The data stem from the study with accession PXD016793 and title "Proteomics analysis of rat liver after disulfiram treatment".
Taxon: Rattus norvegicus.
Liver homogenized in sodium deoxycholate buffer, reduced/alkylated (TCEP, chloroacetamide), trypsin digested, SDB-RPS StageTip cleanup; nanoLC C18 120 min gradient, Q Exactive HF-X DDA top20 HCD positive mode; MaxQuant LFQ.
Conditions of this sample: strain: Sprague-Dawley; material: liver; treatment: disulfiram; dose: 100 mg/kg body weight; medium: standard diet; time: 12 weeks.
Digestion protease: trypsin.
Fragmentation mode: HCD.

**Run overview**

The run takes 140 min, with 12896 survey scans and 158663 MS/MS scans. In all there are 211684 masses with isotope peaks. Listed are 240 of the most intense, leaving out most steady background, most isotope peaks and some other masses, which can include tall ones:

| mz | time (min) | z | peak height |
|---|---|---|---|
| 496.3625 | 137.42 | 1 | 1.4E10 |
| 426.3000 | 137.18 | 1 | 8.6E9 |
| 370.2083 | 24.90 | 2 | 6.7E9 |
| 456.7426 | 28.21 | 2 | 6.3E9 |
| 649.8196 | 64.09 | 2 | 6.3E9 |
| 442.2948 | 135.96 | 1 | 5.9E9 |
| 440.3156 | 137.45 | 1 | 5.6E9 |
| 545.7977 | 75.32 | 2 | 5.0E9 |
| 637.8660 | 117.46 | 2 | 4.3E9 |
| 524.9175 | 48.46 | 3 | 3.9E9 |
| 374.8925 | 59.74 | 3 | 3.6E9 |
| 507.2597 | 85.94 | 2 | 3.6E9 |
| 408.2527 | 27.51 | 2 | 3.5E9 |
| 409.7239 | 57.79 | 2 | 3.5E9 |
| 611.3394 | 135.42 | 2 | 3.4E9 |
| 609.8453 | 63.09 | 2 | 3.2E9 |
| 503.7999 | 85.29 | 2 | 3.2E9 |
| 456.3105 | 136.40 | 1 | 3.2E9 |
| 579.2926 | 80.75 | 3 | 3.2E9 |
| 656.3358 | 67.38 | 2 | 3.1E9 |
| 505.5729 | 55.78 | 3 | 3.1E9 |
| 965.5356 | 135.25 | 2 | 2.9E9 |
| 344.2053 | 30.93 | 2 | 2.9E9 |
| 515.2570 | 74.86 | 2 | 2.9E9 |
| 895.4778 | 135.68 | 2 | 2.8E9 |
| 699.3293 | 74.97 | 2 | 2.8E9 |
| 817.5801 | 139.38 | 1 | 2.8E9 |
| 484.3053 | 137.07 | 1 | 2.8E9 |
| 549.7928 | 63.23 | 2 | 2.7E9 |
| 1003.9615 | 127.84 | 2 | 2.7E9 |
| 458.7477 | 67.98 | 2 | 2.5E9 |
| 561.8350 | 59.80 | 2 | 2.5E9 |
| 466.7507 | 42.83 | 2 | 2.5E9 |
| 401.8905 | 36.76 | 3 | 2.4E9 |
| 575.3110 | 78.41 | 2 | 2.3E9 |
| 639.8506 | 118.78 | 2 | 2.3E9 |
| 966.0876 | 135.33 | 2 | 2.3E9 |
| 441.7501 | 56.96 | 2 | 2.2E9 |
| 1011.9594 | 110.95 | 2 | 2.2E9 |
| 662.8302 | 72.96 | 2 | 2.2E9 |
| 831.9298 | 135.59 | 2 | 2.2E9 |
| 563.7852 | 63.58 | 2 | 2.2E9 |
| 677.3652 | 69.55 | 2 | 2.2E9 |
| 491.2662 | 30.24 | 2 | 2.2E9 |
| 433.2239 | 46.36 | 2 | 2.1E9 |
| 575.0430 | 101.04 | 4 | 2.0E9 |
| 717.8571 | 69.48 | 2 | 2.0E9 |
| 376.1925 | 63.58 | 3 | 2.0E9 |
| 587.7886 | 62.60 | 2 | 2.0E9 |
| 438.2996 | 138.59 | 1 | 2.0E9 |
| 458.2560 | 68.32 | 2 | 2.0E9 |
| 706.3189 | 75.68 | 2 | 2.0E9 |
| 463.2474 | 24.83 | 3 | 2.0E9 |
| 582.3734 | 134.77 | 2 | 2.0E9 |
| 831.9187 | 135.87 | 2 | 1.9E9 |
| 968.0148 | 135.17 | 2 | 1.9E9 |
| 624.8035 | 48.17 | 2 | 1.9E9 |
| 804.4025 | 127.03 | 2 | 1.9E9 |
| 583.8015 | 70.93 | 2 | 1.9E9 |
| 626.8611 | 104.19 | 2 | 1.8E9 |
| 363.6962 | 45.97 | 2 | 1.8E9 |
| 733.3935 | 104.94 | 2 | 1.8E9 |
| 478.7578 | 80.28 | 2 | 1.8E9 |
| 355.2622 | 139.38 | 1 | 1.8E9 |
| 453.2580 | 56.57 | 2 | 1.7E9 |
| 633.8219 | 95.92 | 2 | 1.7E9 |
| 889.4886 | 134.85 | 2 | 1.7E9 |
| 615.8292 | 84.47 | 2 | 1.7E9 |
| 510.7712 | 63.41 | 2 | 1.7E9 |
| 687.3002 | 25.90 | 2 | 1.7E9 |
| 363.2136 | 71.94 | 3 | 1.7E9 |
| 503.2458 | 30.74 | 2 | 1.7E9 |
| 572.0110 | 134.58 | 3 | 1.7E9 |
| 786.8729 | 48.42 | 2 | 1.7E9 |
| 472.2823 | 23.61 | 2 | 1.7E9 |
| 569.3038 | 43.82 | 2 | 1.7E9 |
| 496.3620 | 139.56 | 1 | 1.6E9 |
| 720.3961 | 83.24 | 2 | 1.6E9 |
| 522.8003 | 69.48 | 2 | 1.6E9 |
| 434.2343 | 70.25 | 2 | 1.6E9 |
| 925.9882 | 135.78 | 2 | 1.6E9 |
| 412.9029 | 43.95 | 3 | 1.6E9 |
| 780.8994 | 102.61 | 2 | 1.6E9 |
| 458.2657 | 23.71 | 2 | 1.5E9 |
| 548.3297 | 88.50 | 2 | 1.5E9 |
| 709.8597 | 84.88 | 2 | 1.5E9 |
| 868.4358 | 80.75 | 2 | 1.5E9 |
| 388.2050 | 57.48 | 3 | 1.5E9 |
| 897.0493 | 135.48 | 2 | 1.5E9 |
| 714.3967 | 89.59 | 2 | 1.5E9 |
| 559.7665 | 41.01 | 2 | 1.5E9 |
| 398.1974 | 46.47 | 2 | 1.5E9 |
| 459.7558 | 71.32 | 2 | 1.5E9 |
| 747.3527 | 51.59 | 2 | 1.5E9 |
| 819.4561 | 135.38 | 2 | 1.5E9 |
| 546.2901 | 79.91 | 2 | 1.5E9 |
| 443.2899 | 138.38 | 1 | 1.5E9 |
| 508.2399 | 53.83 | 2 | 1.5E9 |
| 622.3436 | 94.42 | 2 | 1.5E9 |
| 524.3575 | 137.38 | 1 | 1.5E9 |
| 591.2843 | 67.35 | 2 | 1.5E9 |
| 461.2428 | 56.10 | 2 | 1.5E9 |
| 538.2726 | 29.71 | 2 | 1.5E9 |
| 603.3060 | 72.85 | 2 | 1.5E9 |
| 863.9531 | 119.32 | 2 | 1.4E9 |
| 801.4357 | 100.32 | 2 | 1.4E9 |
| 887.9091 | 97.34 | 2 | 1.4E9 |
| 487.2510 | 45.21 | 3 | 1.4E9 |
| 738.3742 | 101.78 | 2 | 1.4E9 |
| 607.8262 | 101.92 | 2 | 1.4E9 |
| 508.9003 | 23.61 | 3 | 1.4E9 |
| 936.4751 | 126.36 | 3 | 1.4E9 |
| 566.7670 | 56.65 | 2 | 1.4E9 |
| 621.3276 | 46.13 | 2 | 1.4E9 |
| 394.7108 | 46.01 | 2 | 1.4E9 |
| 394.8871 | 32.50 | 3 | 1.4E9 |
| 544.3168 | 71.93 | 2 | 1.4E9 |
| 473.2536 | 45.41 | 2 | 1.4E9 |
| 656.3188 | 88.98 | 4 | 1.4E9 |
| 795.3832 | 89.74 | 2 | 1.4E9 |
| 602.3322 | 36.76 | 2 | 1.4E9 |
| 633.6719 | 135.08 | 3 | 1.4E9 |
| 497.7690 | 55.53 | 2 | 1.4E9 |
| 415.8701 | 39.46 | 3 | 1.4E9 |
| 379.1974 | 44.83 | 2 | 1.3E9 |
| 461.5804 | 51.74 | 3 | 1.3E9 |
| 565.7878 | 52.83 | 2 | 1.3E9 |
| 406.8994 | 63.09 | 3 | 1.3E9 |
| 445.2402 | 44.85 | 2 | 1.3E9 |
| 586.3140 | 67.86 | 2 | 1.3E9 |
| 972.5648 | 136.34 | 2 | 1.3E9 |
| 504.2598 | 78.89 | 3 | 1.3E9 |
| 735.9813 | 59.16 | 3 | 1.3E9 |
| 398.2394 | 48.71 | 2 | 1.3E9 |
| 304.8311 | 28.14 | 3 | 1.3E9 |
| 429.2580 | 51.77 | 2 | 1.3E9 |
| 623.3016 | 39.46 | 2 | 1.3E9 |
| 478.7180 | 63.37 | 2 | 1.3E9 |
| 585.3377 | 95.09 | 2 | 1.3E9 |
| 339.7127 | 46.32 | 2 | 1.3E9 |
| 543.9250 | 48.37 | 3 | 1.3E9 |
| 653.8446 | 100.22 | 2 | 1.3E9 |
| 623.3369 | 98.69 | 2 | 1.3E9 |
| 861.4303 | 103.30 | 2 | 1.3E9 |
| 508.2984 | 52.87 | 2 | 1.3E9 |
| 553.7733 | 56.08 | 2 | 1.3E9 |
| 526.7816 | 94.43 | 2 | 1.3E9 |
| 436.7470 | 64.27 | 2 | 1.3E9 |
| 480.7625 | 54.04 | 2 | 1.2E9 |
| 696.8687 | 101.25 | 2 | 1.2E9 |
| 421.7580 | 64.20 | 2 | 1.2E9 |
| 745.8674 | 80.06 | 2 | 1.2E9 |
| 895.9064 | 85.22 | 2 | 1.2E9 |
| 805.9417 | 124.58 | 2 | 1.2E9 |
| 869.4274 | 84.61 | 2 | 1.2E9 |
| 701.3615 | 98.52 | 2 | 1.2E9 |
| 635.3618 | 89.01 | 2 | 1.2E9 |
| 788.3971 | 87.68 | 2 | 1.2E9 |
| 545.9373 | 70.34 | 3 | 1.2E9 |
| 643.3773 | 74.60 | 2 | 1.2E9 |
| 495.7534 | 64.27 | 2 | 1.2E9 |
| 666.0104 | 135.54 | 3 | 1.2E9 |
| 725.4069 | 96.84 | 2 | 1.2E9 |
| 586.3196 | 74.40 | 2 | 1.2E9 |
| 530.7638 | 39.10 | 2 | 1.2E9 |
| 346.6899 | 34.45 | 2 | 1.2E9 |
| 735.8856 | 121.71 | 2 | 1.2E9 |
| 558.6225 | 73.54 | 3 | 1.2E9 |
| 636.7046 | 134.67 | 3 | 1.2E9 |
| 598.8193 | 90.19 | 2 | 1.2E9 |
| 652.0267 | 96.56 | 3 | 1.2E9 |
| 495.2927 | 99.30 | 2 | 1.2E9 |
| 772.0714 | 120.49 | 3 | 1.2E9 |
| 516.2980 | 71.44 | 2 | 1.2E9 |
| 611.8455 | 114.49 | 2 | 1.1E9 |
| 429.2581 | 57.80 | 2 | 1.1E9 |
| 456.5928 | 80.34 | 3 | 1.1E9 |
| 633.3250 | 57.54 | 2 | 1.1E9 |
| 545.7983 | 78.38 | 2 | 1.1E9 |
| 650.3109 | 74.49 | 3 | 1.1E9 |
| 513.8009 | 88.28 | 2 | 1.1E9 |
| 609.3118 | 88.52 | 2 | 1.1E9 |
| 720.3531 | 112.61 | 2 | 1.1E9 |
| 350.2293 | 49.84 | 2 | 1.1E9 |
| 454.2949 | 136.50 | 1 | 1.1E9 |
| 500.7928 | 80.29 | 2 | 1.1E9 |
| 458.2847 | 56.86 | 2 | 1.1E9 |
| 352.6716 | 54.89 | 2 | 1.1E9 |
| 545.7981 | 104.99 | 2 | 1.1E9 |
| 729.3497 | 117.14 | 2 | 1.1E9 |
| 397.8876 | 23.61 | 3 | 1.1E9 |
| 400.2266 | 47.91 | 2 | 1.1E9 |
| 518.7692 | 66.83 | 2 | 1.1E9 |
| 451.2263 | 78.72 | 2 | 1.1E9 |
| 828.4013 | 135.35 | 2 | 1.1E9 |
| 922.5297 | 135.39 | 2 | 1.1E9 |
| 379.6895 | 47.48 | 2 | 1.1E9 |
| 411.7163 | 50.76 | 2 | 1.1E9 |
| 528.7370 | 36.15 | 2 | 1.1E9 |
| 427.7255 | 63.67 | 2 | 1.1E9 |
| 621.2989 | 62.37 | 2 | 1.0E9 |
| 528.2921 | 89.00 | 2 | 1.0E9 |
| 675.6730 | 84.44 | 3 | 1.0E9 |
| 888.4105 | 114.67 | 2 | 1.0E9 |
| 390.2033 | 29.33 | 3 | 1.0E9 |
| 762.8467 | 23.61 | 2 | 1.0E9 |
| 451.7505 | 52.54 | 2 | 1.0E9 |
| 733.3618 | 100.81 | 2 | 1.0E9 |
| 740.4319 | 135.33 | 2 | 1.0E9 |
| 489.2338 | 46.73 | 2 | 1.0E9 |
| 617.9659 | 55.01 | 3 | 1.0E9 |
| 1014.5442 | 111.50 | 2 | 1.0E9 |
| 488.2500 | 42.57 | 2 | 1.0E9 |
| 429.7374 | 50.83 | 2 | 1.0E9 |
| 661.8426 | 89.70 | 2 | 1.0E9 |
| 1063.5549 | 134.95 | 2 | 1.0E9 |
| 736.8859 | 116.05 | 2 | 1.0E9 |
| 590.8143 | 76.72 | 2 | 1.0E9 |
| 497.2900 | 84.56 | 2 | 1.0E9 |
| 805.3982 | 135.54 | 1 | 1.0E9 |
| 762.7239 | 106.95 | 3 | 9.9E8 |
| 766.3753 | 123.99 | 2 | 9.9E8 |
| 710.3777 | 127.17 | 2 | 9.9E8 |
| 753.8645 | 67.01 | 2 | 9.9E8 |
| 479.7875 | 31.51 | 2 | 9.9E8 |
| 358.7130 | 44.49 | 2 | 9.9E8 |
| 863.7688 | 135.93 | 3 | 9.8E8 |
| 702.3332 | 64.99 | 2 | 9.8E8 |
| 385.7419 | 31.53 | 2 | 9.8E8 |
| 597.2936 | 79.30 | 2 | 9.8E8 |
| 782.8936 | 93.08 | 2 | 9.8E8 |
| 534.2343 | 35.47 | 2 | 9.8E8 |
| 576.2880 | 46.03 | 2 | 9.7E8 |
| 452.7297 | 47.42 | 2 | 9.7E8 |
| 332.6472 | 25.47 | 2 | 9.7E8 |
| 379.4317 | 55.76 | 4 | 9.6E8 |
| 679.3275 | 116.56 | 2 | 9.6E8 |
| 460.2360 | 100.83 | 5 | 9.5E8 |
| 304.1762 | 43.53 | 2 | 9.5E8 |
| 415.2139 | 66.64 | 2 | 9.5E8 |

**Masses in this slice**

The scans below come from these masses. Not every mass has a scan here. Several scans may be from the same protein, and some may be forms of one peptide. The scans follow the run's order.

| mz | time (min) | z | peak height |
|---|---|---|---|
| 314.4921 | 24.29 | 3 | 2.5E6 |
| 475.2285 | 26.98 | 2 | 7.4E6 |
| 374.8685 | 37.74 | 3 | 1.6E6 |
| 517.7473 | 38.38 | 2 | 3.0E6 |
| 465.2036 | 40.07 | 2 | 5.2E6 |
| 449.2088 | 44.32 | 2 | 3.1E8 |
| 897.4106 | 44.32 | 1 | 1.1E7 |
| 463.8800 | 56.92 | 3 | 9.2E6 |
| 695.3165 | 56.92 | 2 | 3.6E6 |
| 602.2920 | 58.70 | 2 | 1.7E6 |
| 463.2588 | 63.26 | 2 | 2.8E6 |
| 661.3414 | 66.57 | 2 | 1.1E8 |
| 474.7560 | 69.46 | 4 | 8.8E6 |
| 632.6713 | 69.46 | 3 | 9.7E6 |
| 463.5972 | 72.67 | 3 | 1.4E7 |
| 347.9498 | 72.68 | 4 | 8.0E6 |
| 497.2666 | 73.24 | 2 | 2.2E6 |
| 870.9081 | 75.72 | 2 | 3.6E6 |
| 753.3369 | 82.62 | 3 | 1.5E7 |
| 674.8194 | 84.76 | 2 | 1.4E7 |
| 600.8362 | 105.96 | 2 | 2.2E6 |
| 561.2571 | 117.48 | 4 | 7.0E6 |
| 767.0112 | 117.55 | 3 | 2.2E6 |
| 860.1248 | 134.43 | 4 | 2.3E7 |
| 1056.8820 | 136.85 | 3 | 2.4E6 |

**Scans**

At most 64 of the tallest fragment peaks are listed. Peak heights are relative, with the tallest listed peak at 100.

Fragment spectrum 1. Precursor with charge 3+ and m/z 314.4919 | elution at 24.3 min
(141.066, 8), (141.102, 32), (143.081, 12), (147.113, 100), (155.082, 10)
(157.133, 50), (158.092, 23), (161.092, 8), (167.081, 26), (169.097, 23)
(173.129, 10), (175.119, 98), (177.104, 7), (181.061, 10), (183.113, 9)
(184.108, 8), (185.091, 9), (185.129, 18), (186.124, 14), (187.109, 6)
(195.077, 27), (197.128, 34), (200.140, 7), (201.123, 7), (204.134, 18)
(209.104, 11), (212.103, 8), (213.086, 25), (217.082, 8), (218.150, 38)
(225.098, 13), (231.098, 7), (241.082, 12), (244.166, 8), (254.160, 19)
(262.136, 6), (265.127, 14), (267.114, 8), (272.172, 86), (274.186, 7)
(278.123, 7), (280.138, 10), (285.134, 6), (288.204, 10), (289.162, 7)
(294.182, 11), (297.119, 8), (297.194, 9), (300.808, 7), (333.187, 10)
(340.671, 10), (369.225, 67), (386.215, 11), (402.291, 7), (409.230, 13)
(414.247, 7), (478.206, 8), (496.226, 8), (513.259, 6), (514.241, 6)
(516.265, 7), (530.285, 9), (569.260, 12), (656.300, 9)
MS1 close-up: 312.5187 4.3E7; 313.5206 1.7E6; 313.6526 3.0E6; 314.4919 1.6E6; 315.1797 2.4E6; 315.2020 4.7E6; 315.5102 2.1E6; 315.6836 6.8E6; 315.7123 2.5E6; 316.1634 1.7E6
Peptide: ALTSC(+57.02)HPR (0.99)
Protein: Retinol dehydrogenase 7 (Rdh7, P55006) (or a close relative)
Peak assignments: y(1) at 175.119; y(2) at 272.172; y(3) at 409.230; y(4) at 569.260; y(4)^2+ at 285.134; b(2) at 185.129; y(1)-17 at 158.092; y(2)-18 at 254.160; a(2) at 157.133

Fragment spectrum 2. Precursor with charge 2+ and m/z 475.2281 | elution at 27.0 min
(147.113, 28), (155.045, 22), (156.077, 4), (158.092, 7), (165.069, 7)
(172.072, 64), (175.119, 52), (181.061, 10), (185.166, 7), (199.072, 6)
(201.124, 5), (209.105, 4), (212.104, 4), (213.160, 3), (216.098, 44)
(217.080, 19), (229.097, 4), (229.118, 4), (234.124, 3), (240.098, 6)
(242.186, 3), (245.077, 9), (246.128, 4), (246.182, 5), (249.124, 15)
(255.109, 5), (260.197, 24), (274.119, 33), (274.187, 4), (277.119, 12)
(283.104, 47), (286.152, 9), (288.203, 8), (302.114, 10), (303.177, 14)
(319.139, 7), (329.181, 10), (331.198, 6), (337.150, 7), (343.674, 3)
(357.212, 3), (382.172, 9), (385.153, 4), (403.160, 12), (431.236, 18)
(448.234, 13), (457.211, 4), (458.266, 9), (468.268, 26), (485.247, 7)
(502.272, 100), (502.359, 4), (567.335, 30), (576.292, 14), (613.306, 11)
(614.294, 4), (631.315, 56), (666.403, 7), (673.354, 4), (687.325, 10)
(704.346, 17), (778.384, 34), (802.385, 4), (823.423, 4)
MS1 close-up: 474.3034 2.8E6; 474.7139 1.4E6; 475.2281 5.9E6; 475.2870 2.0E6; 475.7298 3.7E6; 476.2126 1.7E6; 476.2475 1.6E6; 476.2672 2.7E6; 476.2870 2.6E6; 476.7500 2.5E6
Peptide: GNFEAQQR (0.99)
Protein: Hermansky-Pudlak syndrome 5 protein homolog (Saa4, Q7TMC3)
Peak assignments: y(1) at 175.119; y(2) at 303.177; y(3) at 431.236; y(4) at 502.272; y(5) at 631.315; y(6) at 778.384; b(2) at 172.072; b(3) at 319.139; y(1)-17 at 158.092; y(2)-17 at 286.152; y(4)-17 at 485.247; y(5)-18 at 613.306; y(5)-17 at 614.294; b(2)-17 at 155.045; b(3)-17 at 302.114; int FE-28 at 249.124; int FE at 277.119

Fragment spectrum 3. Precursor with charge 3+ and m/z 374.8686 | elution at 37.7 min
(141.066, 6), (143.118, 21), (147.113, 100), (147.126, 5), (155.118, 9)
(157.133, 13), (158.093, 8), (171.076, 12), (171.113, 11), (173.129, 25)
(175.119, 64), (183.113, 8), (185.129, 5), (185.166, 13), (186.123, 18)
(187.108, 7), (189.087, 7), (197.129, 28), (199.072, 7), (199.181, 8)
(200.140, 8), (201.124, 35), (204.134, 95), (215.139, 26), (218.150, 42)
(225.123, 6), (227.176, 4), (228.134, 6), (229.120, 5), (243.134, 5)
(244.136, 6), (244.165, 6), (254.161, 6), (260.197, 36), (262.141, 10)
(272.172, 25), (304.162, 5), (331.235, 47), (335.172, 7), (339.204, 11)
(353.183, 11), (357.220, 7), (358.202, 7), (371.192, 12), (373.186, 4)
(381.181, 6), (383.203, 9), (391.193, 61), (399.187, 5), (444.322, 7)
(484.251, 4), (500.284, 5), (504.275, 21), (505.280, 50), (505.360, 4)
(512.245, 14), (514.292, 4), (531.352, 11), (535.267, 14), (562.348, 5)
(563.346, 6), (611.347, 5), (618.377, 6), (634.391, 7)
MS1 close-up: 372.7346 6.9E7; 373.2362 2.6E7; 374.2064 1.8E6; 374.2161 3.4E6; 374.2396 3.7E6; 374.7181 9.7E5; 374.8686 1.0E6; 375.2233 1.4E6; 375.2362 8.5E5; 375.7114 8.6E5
Peptide: RPEEPLEPR (0.90)
Protein: RUN and FYVE domain containing 3 (Rufy3, A0A8I6ARF6)
Peak assignments: y(1) at 175.119; y(2) at 272.172; y(4) at 514.292; y(5) at 611.347; b(2) at 254.161; b(3) at 383.203; b(4) at 512.245; y(1)-17 at 158.093; b(6)-17^2+ at 353.183; a(4) at 484.251

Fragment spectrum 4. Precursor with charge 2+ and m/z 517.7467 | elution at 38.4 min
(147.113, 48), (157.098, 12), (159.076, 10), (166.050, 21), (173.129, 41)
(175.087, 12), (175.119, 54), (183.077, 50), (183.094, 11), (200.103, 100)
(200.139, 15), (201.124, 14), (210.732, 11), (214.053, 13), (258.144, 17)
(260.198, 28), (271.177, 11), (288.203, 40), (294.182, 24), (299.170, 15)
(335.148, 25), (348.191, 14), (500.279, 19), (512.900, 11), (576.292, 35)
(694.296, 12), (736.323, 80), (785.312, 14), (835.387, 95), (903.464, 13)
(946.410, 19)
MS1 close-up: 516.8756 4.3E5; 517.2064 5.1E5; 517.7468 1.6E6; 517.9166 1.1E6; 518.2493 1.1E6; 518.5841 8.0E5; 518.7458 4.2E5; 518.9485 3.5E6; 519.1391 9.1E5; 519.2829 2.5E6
Peptide: AQVC(+57.02)QLC(+57.02)R (0.98)
Protein: RUN and FYVE domain containing 3 (Rufy3, A0A8I6ARF6)
Peak assignments: y(1) at 175.119; y(2) at 335.148; y(4) at 576.292; y(5) at 736.323; y(6) at 835.387; b(2) at 200.103; b(3) at 299.170; b(2)-17 at 183.077; a(3) at 271.177

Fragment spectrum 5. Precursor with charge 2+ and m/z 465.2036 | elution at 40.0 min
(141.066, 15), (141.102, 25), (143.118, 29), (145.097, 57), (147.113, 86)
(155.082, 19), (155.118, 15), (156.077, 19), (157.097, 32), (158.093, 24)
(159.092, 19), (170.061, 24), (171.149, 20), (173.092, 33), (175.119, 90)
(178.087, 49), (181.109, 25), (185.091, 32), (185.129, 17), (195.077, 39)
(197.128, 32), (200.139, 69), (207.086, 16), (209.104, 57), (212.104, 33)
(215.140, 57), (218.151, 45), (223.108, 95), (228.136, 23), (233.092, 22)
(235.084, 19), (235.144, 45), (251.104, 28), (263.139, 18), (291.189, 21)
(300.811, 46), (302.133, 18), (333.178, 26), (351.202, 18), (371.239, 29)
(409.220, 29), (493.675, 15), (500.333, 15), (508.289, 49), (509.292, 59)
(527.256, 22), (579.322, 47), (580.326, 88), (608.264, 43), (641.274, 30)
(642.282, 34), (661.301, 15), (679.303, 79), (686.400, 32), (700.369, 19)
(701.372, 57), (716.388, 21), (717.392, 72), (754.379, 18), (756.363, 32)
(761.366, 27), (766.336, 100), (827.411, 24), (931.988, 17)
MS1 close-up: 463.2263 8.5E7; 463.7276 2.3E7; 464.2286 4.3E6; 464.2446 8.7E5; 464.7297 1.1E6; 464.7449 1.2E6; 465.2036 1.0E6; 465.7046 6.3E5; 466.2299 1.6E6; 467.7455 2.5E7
Peptide: YSAGW(+31.99)DAK (0.90)
Protein: Retinol dehydrogenase 7 (Rdh7, P55006) (or a close relative)
Peak assignments: y(1) at 147.113; y(2) at 218.151; y(3) at 333.178; y(5) at 608.264; y(6) at 679.303; y(7) at 766.336; b(2) at 251.104; y(2)-18 at 200.139; y(6)-18 at 661.301; b(2)-18 at 233.092; a(2) at 223.108; Imm-W at 159.092

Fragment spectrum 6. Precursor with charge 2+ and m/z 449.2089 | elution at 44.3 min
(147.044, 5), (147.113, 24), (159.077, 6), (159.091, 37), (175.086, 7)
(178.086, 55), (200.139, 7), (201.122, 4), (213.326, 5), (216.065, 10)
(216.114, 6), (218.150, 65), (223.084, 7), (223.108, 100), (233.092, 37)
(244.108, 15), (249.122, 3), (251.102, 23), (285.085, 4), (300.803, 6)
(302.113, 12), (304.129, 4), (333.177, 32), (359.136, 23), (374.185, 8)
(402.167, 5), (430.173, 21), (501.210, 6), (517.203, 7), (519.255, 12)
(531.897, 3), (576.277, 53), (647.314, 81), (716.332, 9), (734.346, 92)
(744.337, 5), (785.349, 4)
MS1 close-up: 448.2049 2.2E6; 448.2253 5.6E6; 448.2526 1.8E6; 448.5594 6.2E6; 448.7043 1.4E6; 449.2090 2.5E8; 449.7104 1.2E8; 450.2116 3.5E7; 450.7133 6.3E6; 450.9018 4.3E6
Compared with scan 5, the neutral mass is about 31.99 Da lighter. Shared peaks include scan 5's b(2), y(1), y(2) and y(3). Moved by the same mass: scan 5's y(5) to 576.277, y(6) to 647.314, y(7) to 734.346.
Peptide: YSAGWDAK (0.99)
Protein: Retinol dehydrogenase 7 (Rdh7, P55006) (or a close relative)
Peak assignments: y(1) at 147.113; y(2) at 218.150; y(3) at 333.177; y(4) at 519.255; y(5) at 576.277; y(6) at 647.314; y(7) at 734.346; b(2) at 251.102; y(2)-18 at 200.139; y(2)-17 at 201.122; y(7)-18 at 716.332; b(2)-18 at 233.092; b(3)-18 at 304.129; a(2) at 223.108; int SA at 159.077; int GW-28 at 216.114; int GW at 244.108; int WD at 302.113; int GWD at 359.136; int AGWD at 430.173; Imm-W at 159.091

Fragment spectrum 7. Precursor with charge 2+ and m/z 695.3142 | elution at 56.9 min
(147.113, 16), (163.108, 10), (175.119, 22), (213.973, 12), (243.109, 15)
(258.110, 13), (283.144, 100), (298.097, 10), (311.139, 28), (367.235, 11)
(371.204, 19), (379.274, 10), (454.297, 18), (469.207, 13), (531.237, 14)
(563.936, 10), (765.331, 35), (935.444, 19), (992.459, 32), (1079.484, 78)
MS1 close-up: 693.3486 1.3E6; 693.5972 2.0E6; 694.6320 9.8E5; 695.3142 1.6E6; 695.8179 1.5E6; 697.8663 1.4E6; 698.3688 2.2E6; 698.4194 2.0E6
Peptide: FYSGGLAYC(+57.02)HSK (0.99)
Protein: NADP-retinol dehydrogenase (Rdh11, Q6TUD3)
Peak assignments: y(1) at 147.113; y(3) at 371.204; y(4) at 531.237; y(6) at 765.331; y(8) at 935.444; y(9) at 992.459; y(10) at 1079.484; b(2) at 311.139; a(2) at 283.144; int C(+57.02)H at 298.097

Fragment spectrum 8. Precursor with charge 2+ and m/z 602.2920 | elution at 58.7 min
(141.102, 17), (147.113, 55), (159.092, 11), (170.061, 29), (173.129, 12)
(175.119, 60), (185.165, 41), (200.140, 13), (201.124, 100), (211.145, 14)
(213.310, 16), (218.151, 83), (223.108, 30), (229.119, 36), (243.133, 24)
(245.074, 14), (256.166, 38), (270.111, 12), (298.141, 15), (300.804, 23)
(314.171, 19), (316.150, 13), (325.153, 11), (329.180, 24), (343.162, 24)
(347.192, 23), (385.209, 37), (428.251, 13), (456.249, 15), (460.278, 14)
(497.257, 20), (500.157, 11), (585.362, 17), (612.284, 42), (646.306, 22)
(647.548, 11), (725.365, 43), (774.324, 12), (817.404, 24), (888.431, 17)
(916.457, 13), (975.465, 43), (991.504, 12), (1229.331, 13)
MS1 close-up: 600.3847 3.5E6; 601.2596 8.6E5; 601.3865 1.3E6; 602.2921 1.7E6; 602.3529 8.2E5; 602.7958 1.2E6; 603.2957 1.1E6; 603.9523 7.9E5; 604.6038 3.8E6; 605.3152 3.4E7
Peptide: DLSYLDQGHR (0.99)
Protein: Rho GTPase-activating protein 35 (Arhgap35, P81128)
Peak assignments: y(1) at 175.119; y(4) at 497.257; y(5) at 612.284; y(6) at 725.365; y(7) at 888.431; y(8) at 975.465; b(2) at 229.119; b(3) at 316.150; b(3)-18 at 298.141; a(2) at 201.124

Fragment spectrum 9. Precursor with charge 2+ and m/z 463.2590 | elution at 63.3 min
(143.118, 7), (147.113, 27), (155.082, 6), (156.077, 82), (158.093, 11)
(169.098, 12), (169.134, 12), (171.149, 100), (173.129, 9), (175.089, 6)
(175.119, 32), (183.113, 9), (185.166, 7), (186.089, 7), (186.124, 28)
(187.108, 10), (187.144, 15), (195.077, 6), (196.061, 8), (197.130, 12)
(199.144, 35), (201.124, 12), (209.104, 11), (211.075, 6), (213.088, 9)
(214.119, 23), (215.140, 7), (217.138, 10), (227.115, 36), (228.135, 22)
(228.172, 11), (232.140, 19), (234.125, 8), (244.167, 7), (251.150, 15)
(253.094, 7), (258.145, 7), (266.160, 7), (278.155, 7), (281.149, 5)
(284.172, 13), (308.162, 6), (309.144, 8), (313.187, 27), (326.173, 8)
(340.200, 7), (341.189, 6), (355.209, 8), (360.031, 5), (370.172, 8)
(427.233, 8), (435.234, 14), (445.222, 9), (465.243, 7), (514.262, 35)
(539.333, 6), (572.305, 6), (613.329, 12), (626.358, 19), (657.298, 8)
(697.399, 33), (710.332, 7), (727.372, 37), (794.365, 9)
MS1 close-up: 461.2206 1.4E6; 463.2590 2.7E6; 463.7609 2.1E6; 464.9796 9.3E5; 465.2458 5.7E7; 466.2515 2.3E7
Peptide: VVNVSSLAH (0.99)
Protein: NADP-retinol dehydrogenase (Rdh11, Q6TUD3)
Peak assignments: y(1) at 156.077; y(2) at 227.115; y(3) at 340.200; y(4) at 427.233; y(4)^2+ at 214.119; y(5) at 514.262; y(6) at 613.329; y(7) at 727.372; b(2) at 199.144; b(3) at 313.187; y(2)-18 at 209.104; a(2) at 171.149; int VS-18 at 169.098; int SL-28 at 173.129; int SL-18 at 183.113; int VS at 187.108; int SL at 201.124

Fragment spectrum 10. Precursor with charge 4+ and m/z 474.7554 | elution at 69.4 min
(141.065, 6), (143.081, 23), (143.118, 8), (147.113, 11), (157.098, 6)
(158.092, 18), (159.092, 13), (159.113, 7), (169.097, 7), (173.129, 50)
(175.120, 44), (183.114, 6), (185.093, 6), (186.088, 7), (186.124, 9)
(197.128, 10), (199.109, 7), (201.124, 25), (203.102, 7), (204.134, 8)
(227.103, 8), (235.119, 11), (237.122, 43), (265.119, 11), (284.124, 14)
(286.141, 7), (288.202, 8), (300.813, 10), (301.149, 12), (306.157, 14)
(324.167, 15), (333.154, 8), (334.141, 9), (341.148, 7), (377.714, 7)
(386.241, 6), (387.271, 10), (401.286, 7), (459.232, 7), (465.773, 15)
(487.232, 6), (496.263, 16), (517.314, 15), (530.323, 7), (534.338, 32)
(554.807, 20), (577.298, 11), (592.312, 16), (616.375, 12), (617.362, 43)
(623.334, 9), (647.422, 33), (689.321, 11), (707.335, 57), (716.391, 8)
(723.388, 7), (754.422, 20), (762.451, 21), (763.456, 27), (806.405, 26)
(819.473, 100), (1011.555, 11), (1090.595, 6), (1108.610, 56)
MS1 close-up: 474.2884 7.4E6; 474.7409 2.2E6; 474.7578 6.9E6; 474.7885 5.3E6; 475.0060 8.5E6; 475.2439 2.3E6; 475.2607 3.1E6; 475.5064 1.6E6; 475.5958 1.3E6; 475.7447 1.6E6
Peptide: VTTYSVHPGTVHSELIR (0.99)
Protein: NADP-retinol dehydrogenase (Rdh11, Q6TUD3)
Peak assignments: y(1) at 175.120; y(2) at 288.202; y(3) at 401.286; y(4) at 530.323; y(5) at 617.362; y(6) at 754.422; y(6)^2+ at 377.714; y(9) at 1011.555; y(10) at 1108.610; y(10)^2+ at 554.807; y(11)^2+ at 623.334; y(13)^2+ at 716.391; b(2) at 201.124; y(1)-17 at 158.092; y(10)-18 at 1090.595; b(2)-18 at 183.114; a(2) at 173.129; int SVH-18 at 306.157; int SVH at 324.167; int YSVH at 487.232
Apparently also in the isolation window: KGDIFLVR/2 at m/z 474.29, with b(2) at 186.124; b(3) at 301.149; y(3) at 387.271; y(4) at 534.338; y(5) at 647.422; y(6) at 762.451; y(7) at 819.473

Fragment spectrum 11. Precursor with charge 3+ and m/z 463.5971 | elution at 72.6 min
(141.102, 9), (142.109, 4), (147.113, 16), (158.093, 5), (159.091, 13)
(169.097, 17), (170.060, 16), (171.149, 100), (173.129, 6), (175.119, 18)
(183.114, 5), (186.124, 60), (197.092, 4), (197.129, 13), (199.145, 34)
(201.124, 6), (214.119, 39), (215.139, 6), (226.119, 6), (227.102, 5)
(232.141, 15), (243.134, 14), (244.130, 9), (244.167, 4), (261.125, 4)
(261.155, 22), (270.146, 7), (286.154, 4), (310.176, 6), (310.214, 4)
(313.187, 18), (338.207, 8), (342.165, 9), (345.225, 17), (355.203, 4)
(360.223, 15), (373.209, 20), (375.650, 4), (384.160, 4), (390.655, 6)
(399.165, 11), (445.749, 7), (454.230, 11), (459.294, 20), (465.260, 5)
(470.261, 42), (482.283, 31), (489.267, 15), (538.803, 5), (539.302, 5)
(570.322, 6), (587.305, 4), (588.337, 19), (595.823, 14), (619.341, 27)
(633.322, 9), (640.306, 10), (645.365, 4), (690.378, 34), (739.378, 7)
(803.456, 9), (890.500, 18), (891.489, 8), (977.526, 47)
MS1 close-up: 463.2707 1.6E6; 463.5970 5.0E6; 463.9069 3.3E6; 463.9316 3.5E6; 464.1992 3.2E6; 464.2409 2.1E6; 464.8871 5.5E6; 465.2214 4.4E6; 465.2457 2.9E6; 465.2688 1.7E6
Against scan 9, this peptide measures about 463.27 Da heavier. Shared peaks include scan 9's b(2) and b(3). Shifted by that mass, divided by the ion's charge: scan 9's y(1) to 619.341 (y(5) here), y(2) to 690.378 (y(6) here), y(3) to 803.456 (y(7) here), y(4) to 890.500 (y(8) here), y(4)^2+ to 445.749 (y(8)^2+ here).
Peptide: VVNVSSLAHHLGR (0.99)
Protein: NADP-retinol dehydrogenase (Rdh11, Q6TUD3)
Peak assignments: y(1) at 175.119; y(2) at 232.141; y(3) at 345.225; y(4) at 482.283; y(5) at 619.341; y(5)^2+ at 310.176; y(6) at 690.378; y(7) at 803.456; y(8) at 890.500; y(8)^2+ at 445.749; y(9) at 977.526; y(9)^2+ at 489.267; y(10)^2+ at 538.803; y(11)^2+ at 595.823; y(12)^2+ at 645.365; b(2) at 199.145; b(3) at 313.187; y(1)-17 at 158.093; y(4)-17 at 465.260; y(11)-17^2+ at 587.305; b(11)-18^2+ at 570.322; a(2) at 171.149; int SL-28 at 173.129; int SL-18 at 183.114; int VN-28 at 186.124; int SL at 201.124; int VN at 214.119; y(10)^2+ 13C at 539.302

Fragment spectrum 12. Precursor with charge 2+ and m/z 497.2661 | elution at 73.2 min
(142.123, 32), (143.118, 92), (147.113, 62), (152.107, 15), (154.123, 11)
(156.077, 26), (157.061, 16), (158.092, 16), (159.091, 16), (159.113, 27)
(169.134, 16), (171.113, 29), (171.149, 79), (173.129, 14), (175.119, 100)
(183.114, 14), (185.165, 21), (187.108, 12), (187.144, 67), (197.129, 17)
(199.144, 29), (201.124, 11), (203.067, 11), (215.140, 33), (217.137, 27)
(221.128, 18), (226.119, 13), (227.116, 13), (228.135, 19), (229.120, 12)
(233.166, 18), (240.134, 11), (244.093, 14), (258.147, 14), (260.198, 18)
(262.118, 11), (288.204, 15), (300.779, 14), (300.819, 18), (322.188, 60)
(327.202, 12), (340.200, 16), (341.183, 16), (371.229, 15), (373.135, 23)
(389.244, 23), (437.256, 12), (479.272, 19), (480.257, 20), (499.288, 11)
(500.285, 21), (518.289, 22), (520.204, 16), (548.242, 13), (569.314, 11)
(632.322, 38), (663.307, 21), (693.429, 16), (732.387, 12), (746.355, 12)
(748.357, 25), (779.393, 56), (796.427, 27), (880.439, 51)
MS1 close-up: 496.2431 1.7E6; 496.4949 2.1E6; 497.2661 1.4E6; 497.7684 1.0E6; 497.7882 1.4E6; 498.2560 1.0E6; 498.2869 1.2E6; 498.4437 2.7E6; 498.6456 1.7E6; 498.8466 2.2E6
Peptide: LTFNEEIK (0.99)
Protein: Mixed lineage kinase domain-like protein (Mlkl, A6IZ87)
Peak assignments: y(1) at 147.113; y(2) at 260.198; y(3) at 389.244; y(4) at 518.289; y(5) at 632.322; y(6) at 779.393; y(7) at 880.439; b(2) at 215.140; y(3)-18 at 371.229; b(2)-18 at 197.129; a(2) at 187.144; int NEE at 373.135; int FNEE at 520.204

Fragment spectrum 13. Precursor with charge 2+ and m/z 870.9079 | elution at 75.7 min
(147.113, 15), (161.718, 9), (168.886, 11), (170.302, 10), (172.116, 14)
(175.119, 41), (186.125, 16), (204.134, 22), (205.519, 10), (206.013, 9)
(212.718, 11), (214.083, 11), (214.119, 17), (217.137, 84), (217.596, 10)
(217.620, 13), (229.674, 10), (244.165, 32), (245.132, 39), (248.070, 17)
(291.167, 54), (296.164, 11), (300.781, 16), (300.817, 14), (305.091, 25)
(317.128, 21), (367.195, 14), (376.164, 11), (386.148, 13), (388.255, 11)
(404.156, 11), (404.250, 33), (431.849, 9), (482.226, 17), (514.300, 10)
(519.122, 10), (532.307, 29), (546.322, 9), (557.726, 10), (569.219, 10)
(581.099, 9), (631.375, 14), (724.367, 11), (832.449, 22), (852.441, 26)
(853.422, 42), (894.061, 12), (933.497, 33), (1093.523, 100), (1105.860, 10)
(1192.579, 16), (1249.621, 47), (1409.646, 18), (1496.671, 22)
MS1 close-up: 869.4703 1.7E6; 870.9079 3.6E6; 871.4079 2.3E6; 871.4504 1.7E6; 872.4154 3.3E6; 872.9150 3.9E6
Peptide: MLSC(+57.02)GVC(+57.02)TSNVQLSGK (0.99)
Protein: NADP-retinol dehydrogenase (Rdh11, Q6TUD3)
Peak assignments: y(1) at 147.113; y(2) at 204.134; y(3) at 291.167; y(4) at 404.250; y(5) at 532.307; y(6) at 631.375; y(8) at 832.449; y(9) at 933.497; y(10) at 1093.523; y(11) at 1192.579; y(12) at 1249.621; y(13) at 1409.646; y(14) at 1496.671; b(2) at 245.132; y(2)-18 at 186.125; y(5)-18 at 514.300; a(2) at 217.137; int NV at 214.119; int SC(+57.02) at 248.070; int SC(+57.02)G at 305.091; int C(+57.02)GV at 317.128; int SC(+57.02)GV at 404.156

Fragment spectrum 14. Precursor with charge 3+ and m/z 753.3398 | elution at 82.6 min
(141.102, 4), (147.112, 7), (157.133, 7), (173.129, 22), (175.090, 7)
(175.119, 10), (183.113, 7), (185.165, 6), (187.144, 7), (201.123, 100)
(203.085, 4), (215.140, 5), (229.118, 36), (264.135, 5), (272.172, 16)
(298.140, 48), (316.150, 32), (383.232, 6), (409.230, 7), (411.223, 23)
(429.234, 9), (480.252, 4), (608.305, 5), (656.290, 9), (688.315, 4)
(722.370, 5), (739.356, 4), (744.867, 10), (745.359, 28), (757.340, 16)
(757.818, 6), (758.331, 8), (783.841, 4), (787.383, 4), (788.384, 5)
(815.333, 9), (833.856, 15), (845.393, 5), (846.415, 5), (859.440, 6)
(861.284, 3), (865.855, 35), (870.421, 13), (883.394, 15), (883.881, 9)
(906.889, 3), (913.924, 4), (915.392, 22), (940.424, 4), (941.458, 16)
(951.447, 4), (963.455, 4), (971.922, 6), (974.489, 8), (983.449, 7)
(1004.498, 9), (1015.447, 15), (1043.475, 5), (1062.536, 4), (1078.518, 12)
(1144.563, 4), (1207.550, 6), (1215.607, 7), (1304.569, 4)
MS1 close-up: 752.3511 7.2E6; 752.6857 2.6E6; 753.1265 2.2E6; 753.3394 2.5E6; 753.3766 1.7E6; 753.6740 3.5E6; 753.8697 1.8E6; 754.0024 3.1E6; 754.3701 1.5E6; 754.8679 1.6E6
Compared with scan 1, the neutral mass is about 1316.54 Da heavier. The peaks in common include that scan's y(1), y(2) and y(3).
Peptide: DLSLVTDC(+57.02)M(+15.99)EHALTSC(+57.02)HPR (0.99)
Protein: Retinol dehydrogenase 7 (Rdh7, P55006) (or a close relative)
Peak assignments: y(1) at 175.119; y(2) at 272.172; y(3) at 409.230; y(5) at 656.290; y(6) at 757.340; y(7) at 870.421; y(8) at 941.458; y(9) at 1078.518; y(12)^2+ at 757.818; y(13)^2+ at 815.333; y(14)^2+ at 865.855; y(15)^2+ at 915.392; y(17)^2+ at 1015.447; b(2) at 229.118; b(3) at 316.150; b(4) at 429.234; y(14)-64^2+ at 833.856; y(15)-64^2+ at 883.394; y(17)-64^2+ at 983.449; b(3)-18 at 298.140; b(4)-18 at 411.223; a(2) at 201.123; int LT-28 at 187.144; int LT at 215.140

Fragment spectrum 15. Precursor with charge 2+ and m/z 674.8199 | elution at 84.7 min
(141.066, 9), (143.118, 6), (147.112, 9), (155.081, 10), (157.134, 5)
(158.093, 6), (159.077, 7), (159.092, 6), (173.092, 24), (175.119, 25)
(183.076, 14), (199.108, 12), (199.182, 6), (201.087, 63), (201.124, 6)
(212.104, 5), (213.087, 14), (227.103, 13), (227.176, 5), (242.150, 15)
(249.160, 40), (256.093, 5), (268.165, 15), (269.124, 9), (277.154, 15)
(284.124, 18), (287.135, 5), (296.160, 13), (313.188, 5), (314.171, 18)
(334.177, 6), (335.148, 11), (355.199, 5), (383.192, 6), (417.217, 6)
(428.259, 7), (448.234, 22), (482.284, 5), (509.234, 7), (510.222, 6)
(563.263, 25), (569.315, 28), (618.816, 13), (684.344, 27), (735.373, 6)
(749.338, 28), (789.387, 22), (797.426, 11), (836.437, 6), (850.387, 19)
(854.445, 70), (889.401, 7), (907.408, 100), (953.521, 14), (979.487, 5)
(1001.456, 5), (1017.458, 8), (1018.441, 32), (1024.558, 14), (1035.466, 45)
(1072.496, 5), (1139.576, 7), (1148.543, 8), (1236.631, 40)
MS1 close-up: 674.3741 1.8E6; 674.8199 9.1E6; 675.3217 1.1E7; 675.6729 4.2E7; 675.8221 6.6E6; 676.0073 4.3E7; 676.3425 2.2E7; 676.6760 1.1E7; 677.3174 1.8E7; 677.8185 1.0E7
Peptide: EAIQGTWDLC(+57.02)R (0.99)
Protein: Hermansky-Pudlak syndrome 5 protein homolog (Saa4, Q7TMC3)
Peak assignments: y(1) at 175.119; y(2) at 335.148; y(3) at 448.234; y(4) at 563.263; y(5) at 749.338; y(6) at 850.387; y(7) at 907.408; y(8) at 1035.466; y(9) at 1148.543; b(2) at 201.087; b(3) at 314.171; y(1)-17 at 158.093; y(7)-18 at 889.401; y(8)-18 at 1017.458; y(8)-17 at 1018.441; y(8)-18^2+ at 509.234; b(2)-18 at 183.076; b(3)-18 at 296.160; a(2) at 173.092; int GT-18 at 141.066; int GT at 159.077; int IQ at 242.150; int QGT-18 at 269.124; int QGT at 287.135; int AIQ at 313.188; Imm-W at 159.092
Apparently also in the isolation window: YLGTQPEPDAVGLDSGHIR/3 at m/z 675.67, with b(2) at 277.154; b(3) at 334.177; y(4) at 482.284; y(5) at 569.315; y(6) at 684.344; y(7) at 797.426; y(8) at 854.445; y(9) at 953.521; b(9) at 1001.456; y(10) at 1024.558; b(10) at 1072.496; y(11) at 1139.576; y(12) at 1236.631

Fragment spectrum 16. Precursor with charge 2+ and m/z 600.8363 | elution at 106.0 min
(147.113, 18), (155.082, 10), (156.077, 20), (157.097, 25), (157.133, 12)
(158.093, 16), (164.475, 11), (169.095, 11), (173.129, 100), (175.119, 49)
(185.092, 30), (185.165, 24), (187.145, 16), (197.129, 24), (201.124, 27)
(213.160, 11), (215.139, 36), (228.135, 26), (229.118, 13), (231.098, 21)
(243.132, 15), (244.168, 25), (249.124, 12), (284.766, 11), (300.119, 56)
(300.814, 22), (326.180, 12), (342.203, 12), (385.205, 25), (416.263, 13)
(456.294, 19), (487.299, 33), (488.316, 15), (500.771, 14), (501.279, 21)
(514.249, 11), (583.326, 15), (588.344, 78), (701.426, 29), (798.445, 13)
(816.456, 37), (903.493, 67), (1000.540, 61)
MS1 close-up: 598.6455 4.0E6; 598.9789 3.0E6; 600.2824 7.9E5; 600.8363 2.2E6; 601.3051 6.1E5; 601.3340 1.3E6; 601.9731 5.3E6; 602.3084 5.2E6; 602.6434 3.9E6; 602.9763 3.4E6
Peptide: SLPSDITAALGR (0.90)
Protein: Mixed lineage kinase domain-like protein (Mlkl, A6IZ87)
Peak assignments: y(1) at 175.119; y(4) at 416.263; y(5) at 487.299; y(6) at 588.344; y(7) at 701.426; y(8) at 816.456; y(9) at 903.493; y(10) at 1000.540; y(10)^2+ at 500.771; b(2) at 201.124; b(4) at 385.205; y(1)-17 at 158.093; y(8)-18 at 798.445; a(2) at 173.129; int PS-28 at 157.097; int PS at 185.092; int IT-28 at 187.145; int IT-18 at 197.129; int IT at 215.139; int DI at 229.118; int PSD at 300.119; int PSDIT at 514.249

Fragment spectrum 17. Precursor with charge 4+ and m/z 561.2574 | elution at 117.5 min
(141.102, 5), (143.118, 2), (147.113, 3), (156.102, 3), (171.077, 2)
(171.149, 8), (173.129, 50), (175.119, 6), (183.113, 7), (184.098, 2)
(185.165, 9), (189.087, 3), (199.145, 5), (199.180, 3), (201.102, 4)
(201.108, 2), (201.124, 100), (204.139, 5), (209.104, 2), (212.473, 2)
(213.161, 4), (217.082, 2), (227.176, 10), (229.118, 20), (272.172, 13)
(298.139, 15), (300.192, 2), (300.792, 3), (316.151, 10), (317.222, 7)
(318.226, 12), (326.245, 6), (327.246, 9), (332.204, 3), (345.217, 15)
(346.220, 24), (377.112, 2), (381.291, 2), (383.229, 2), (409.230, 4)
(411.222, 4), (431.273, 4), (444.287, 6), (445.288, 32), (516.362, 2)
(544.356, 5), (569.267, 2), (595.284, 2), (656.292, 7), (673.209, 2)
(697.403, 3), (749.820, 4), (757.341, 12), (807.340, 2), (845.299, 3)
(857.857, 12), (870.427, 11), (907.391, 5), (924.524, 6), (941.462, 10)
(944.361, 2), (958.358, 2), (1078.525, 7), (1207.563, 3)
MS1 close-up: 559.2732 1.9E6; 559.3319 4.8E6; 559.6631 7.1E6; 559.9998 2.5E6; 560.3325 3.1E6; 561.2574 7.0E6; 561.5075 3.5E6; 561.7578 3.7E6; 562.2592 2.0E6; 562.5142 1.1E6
Against scan 14, the neutral mass is about 16.00 Da lighter. Shared peaks include that scan's y(1), y(2), y(3), y(5), y(6), y(7), y(8) and y(9). Shifted by that mass, divided by the ion's charge: scan 14's y(12)^2+ to 749.820, y(13)^2+ to 807.340, y(14)^2+ to 857.857, y(15)^2+ to 907.391.
Peptide: DLSLVTDC(+57.02)MEHALTSC(+57.02)HPR (0.99)
Protein: Retinol dehydrogenase 7 (Rdh7, P55006) (or a close relative)
Peak assignments: y(1) at 175.119; y(2) at 272.172; y(3) at 409.230; y(4) at 569.267; y(5) at 656.292; y(6) at 757.341; y(7) at 870.427; y(8) at 941.462; y(9) at 1078.525; y(10) at 1207.563; y(12)^2+ at 749.820; y(13)^2+ at 807.340; y(14)^2+ at 857.857; y(15)^2+ at 907.391; b(2) at 229.118; b(3) at 316.151; y(10)-18^2+ at 595.284; b(3)-18 at 298.139; b(4)-18 at 411.222; a(2) at 201.124; int TS-18 at 171.077; int LV-28 at 185.165; int TS at 189.087; int HA at 209.104; int LV at 213.161; int TD at 217.082; int SLV at 300.192; int TDC(+57.02) at 377.112

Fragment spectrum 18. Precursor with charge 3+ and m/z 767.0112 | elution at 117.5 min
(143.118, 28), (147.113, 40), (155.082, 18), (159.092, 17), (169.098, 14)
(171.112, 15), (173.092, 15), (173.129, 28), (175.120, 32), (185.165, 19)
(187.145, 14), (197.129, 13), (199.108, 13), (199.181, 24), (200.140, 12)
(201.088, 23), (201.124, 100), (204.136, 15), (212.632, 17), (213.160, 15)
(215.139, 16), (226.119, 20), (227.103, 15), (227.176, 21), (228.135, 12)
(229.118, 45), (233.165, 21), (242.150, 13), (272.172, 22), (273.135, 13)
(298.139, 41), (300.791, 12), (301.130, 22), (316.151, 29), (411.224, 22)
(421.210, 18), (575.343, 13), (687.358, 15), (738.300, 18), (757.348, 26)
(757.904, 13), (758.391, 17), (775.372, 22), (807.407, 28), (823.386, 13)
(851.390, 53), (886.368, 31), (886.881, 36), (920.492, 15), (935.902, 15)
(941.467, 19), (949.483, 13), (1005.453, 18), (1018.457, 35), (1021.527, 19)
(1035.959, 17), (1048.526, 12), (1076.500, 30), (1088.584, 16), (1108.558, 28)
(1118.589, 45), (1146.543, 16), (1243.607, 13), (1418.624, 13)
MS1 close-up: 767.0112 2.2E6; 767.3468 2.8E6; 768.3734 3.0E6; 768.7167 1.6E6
Peptide: DLSLVTDC(+57.02)MEH(+57.02)ALTSC(+57.02)HPR (0.35)
Protein: Retinol dehydrogenase 7 (Rdh7, P55006) (or a close relative), if the peptide is right
Peak assignments: y(1) at 175.120; y(2) at 272.172; y(6) at 757.348; y(8) at 941.467; y(14)^2+ at 886.368; y(15)^2+ at 935.902; y(17)^2+ at 1035.959; b(2) at 229.118; b(3) at 316.151; b(3)-18 at 298.139; b(4)-18 at 411.224; a(2) at 201.124

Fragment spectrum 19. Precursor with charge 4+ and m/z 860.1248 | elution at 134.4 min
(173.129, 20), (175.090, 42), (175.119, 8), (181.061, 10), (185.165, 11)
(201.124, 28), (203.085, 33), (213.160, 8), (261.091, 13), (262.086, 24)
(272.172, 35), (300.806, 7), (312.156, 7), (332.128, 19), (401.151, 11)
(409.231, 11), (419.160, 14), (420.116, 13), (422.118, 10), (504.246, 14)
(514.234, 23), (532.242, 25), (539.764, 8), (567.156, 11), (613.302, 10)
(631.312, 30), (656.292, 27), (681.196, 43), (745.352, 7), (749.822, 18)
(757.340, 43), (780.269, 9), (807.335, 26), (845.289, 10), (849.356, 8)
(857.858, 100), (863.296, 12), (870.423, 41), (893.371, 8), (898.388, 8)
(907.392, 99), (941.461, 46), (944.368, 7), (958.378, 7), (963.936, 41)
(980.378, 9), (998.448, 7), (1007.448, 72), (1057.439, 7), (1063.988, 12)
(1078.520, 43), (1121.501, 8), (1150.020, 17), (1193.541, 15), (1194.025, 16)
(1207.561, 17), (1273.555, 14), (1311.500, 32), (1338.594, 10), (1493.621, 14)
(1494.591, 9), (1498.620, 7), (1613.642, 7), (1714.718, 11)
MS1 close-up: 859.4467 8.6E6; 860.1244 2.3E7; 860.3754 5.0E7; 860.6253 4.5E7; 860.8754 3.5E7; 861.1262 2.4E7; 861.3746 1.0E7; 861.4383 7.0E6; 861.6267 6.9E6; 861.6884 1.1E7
Against scan 14, this peptide measures about 1179.47 Da heavier. Shared peaks include scan 14's y(1), y(2), y(3), y(5), y(6), y(7), y(8) and y(9).
Peptide: AMESLVNM(+15.99)C(+57.02)SGDLSLVTDC(+57.02)MEHALTSC(+57.02)HPR (0.99)
Protein: Retinol dehydrogenase 7 (Rdh7, P55006)
Peak assignments: y(1) at 175.119; y(2) at 272.172; y(3) at 409.231; y(5) at 656.292; y(6) at 757.340; y(7) at 870.423; y(8) at 941.461; y(9) at 1078.520; y(9)^2+ at 539.764; y(10) at 1207.561; y(11) at 1338.594; y(12) at 1498.620; y(12)^2+ at 749.822; y(13) at 1613.642; y(13)^2+ at 807.335; y(14) at 1714.718; y(14)^2+ at 857.858; y(15)^2+ at 907.392; y(16)^2+ at 963.936; y(17)^2+ at 1007.448; y(18)^2+ at 1063.988; y(19)^2+ at 1121.501; y(20)^2+ at 1150.020; y(21)^2+ at 1193.541; y(22)^2+ at 1273.555; y(23)^3+ at 898.388; b(2) at 203.085; b(3) at 332.128; b(4) at 419.160; b(5) at 532.242; b(6) at 631.312; b(7) at 745.352; b(12) at 1311.500; y(17)-18^2+ at 998.448; b(4)-18 at 401.151; b(5)-18 at 514.234; b(6)-18 at 613.302; b(14)-18 at 1493.621; b(14)-17 at 1494.591; a(2) at 175.090; a(5) at 504.246; int SL-28 at 173.129; int LV-28 at 185.165; int SL at 201.124; int LV at 213.160; int ME at 261.091; int NM(+15.99) at 262.086; int C(+57.02)SGD at 420.116; int NM(+15.99)C(+57.02) at 422.118

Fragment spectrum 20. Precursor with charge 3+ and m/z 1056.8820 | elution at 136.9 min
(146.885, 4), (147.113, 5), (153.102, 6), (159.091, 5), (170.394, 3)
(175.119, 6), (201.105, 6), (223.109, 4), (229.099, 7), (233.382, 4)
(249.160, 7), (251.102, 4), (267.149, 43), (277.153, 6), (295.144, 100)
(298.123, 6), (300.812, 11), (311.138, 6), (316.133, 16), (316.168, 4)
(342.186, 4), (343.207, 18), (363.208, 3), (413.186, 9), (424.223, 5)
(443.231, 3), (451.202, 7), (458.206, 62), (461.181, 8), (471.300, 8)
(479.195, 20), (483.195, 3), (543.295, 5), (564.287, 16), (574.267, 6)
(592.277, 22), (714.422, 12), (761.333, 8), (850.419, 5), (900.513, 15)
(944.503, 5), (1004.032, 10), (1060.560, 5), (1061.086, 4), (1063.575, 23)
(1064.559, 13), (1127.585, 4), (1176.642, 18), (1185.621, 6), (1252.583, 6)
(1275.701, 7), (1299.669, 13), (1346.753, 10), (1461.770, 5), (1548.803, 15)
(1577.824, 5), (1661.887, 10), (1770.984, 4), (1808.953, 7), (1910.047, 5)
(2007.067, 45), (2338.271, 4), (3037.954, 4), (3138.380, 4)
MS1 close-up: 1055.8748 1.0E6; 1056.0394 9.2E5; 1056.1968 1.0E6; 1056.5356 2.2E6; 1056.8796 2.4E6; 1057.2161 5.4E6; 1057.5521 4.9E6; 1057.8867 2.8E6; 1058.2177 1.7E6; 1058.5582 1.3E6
Peptide: FFYLPMSYLPTFLSDAVIYWGSVKPAR (0.99)
Protein: Retinol dehydrogenase 7 (Rdh7, P55006)
Peak assignments: y(1) at 175.119; y(3) at 343.207; y(4) at 471.300; y(7) at 714.422; y(8) at 900.513; y(9) at 1063.575; y(10) at 1176.642; y(11) at 1275.701; y(12) at 1346.753; y(13) at 1461.770; y(14) at 1548.803; y(15) at 1661.887; y(16) at 1808.953; y(18) at 2007.067; y(18)^2+ at 1004.032; y(19)^2+ at 1060.560; y(21)^2+ at 1185.621; y(23)^2+ at 1299.669; b(2) at 295.144; b(3) at 458.206; a(2) at 267.149; int PM-28 at 201.105; int PM at 229.099; int YL-28 at 249.160; int SY at 251.102; int YL at 277.153; int FY at 311.138; int PMS at 316.133; int FYL at 424.223; int PMSY at 479.195; int PMSYL at 592.277; Imm-W at 159.091

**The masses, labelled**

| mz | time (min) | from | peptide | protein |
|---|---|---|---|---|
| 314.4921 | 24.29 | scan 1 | ALTSC(+57.02)HPR | Rdh7 (or a close relative) |
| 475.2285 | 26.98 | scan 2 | GNFEAQQR | Saa4 |
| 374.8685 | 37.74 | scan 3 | RPEEPLEPR | Rufy3 |
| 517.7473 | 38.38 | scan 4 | AQVC(+57.02)QLC(+57.02)R | Rufy3 |
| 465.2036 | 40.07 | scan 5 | YSAGW(+31.99)DAK | Rdh7 (or a close relative) |
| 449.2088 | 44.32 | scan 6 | YSAGWDAK | Rdh7 (or a close relative) |
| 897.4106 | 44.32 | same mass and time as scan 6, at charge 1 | YSAGWDAK | Rdh7 (or a close relative) |
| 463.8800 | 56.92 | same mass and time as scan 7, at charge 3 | FYSGGLAYC(+57.02)HSK | Rdh11 |
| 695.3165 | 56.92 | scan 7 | FYSGGLAYC(+57.02)HSK | Rdh11 |
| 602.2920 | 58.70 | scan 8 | DLSYLDQGHR | Arhgap35 |
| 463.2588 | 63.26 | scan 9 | VVNVSSLAH | Rdh11 |
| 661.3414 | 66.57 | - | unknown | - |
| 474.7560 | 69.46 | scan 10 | VTTYSVHPGTVHSELIR | Rdh11 |
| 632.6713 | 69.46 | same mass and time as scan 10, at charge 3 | VTTYSVHPGTVHSELIR | Rdh11 |
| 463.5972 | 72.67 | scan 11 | VVNVSSLAHHLGR | Rdh11 |
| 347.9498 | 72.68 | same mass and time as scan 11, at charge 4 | VVNVSSLAHHLGR | Rdh11 |
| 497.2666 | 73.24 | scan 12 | LTFNEEIK | Mlkl |
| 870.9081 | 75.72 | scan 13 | MLSC(+57.02)GVC(+57.02)TSNVQLSGK | Rdh11 |
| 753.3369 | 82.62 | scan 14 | DLSLVTDC(+57.02)M(+15.99)EHALTSC(+57.02)HPR | Rdh7 (or a close relative) |
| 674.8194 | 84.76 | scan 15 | EAIQGTWDLC(+57.02)R | Saa4 |
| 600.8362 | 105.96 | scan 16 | SLPSDITAALGR | Mlkl |
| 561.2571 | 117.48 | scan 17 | DLSLVTDC(+57.02)MEHALTSC(+57.02)HPR | Rdh7 (or a close relative) |
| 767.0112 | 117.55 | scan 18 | DLSLVTDC(+57.02)MEH(+57.02)ALTSC(+57.02)HPR (only a guess) | Rdh7 (or a close relative), if the peptide is right |
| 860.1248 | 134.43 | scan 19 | AMESLVNM(+15.99)C(+57.02)SGDLSLVTDC(+57.02)MEHALTSC(+57.02)HPR | Rdh7 |
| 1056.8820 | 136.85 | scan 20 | FFYLPMSYLPTFLSDAVIYWGSVKPAR | Rdh7 |

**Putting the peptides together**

- Scans 1, 5, 6, 14, 17, 19 and 20: 5 peptides of Retinol dehydrogenase 7 (Rdh7, P55006). These scans cover residues 249-278 and 281-315 of its 317 residues. 3 of the peptides could also come from a close relative. Scan 18 may belong here too.
- Scans 2 and 15: 2 peptides of Hermansky-Pudlak syndrome 5 protein homolog (Saa4, Q7TMC3). These scans cover residues 727-737 and 758-765 of its 830 residues.
- Scans 3 and 4: 2 peptides of RUN and FYVE domain containing 3 (Rufy3, A0A8I6ARF6). These scans cover residues 25-33 and 626-633 of its 687 residues.
- Scans 7, 9, 10, 11 and 13: 5 peptides of NADP-retinol dehydrogenase (Rdh11, Q6TUD3). These scans cover residues 70-85, 253-265, 276-287 and 306-322 of its 407 residues.
- Scans 12 and 16: 2 peptides of Mixed lineage kinase domain-like protein (Mlkl, A6IZ87). These scans cover residues 52-63 and 234-241 of its 464 residues.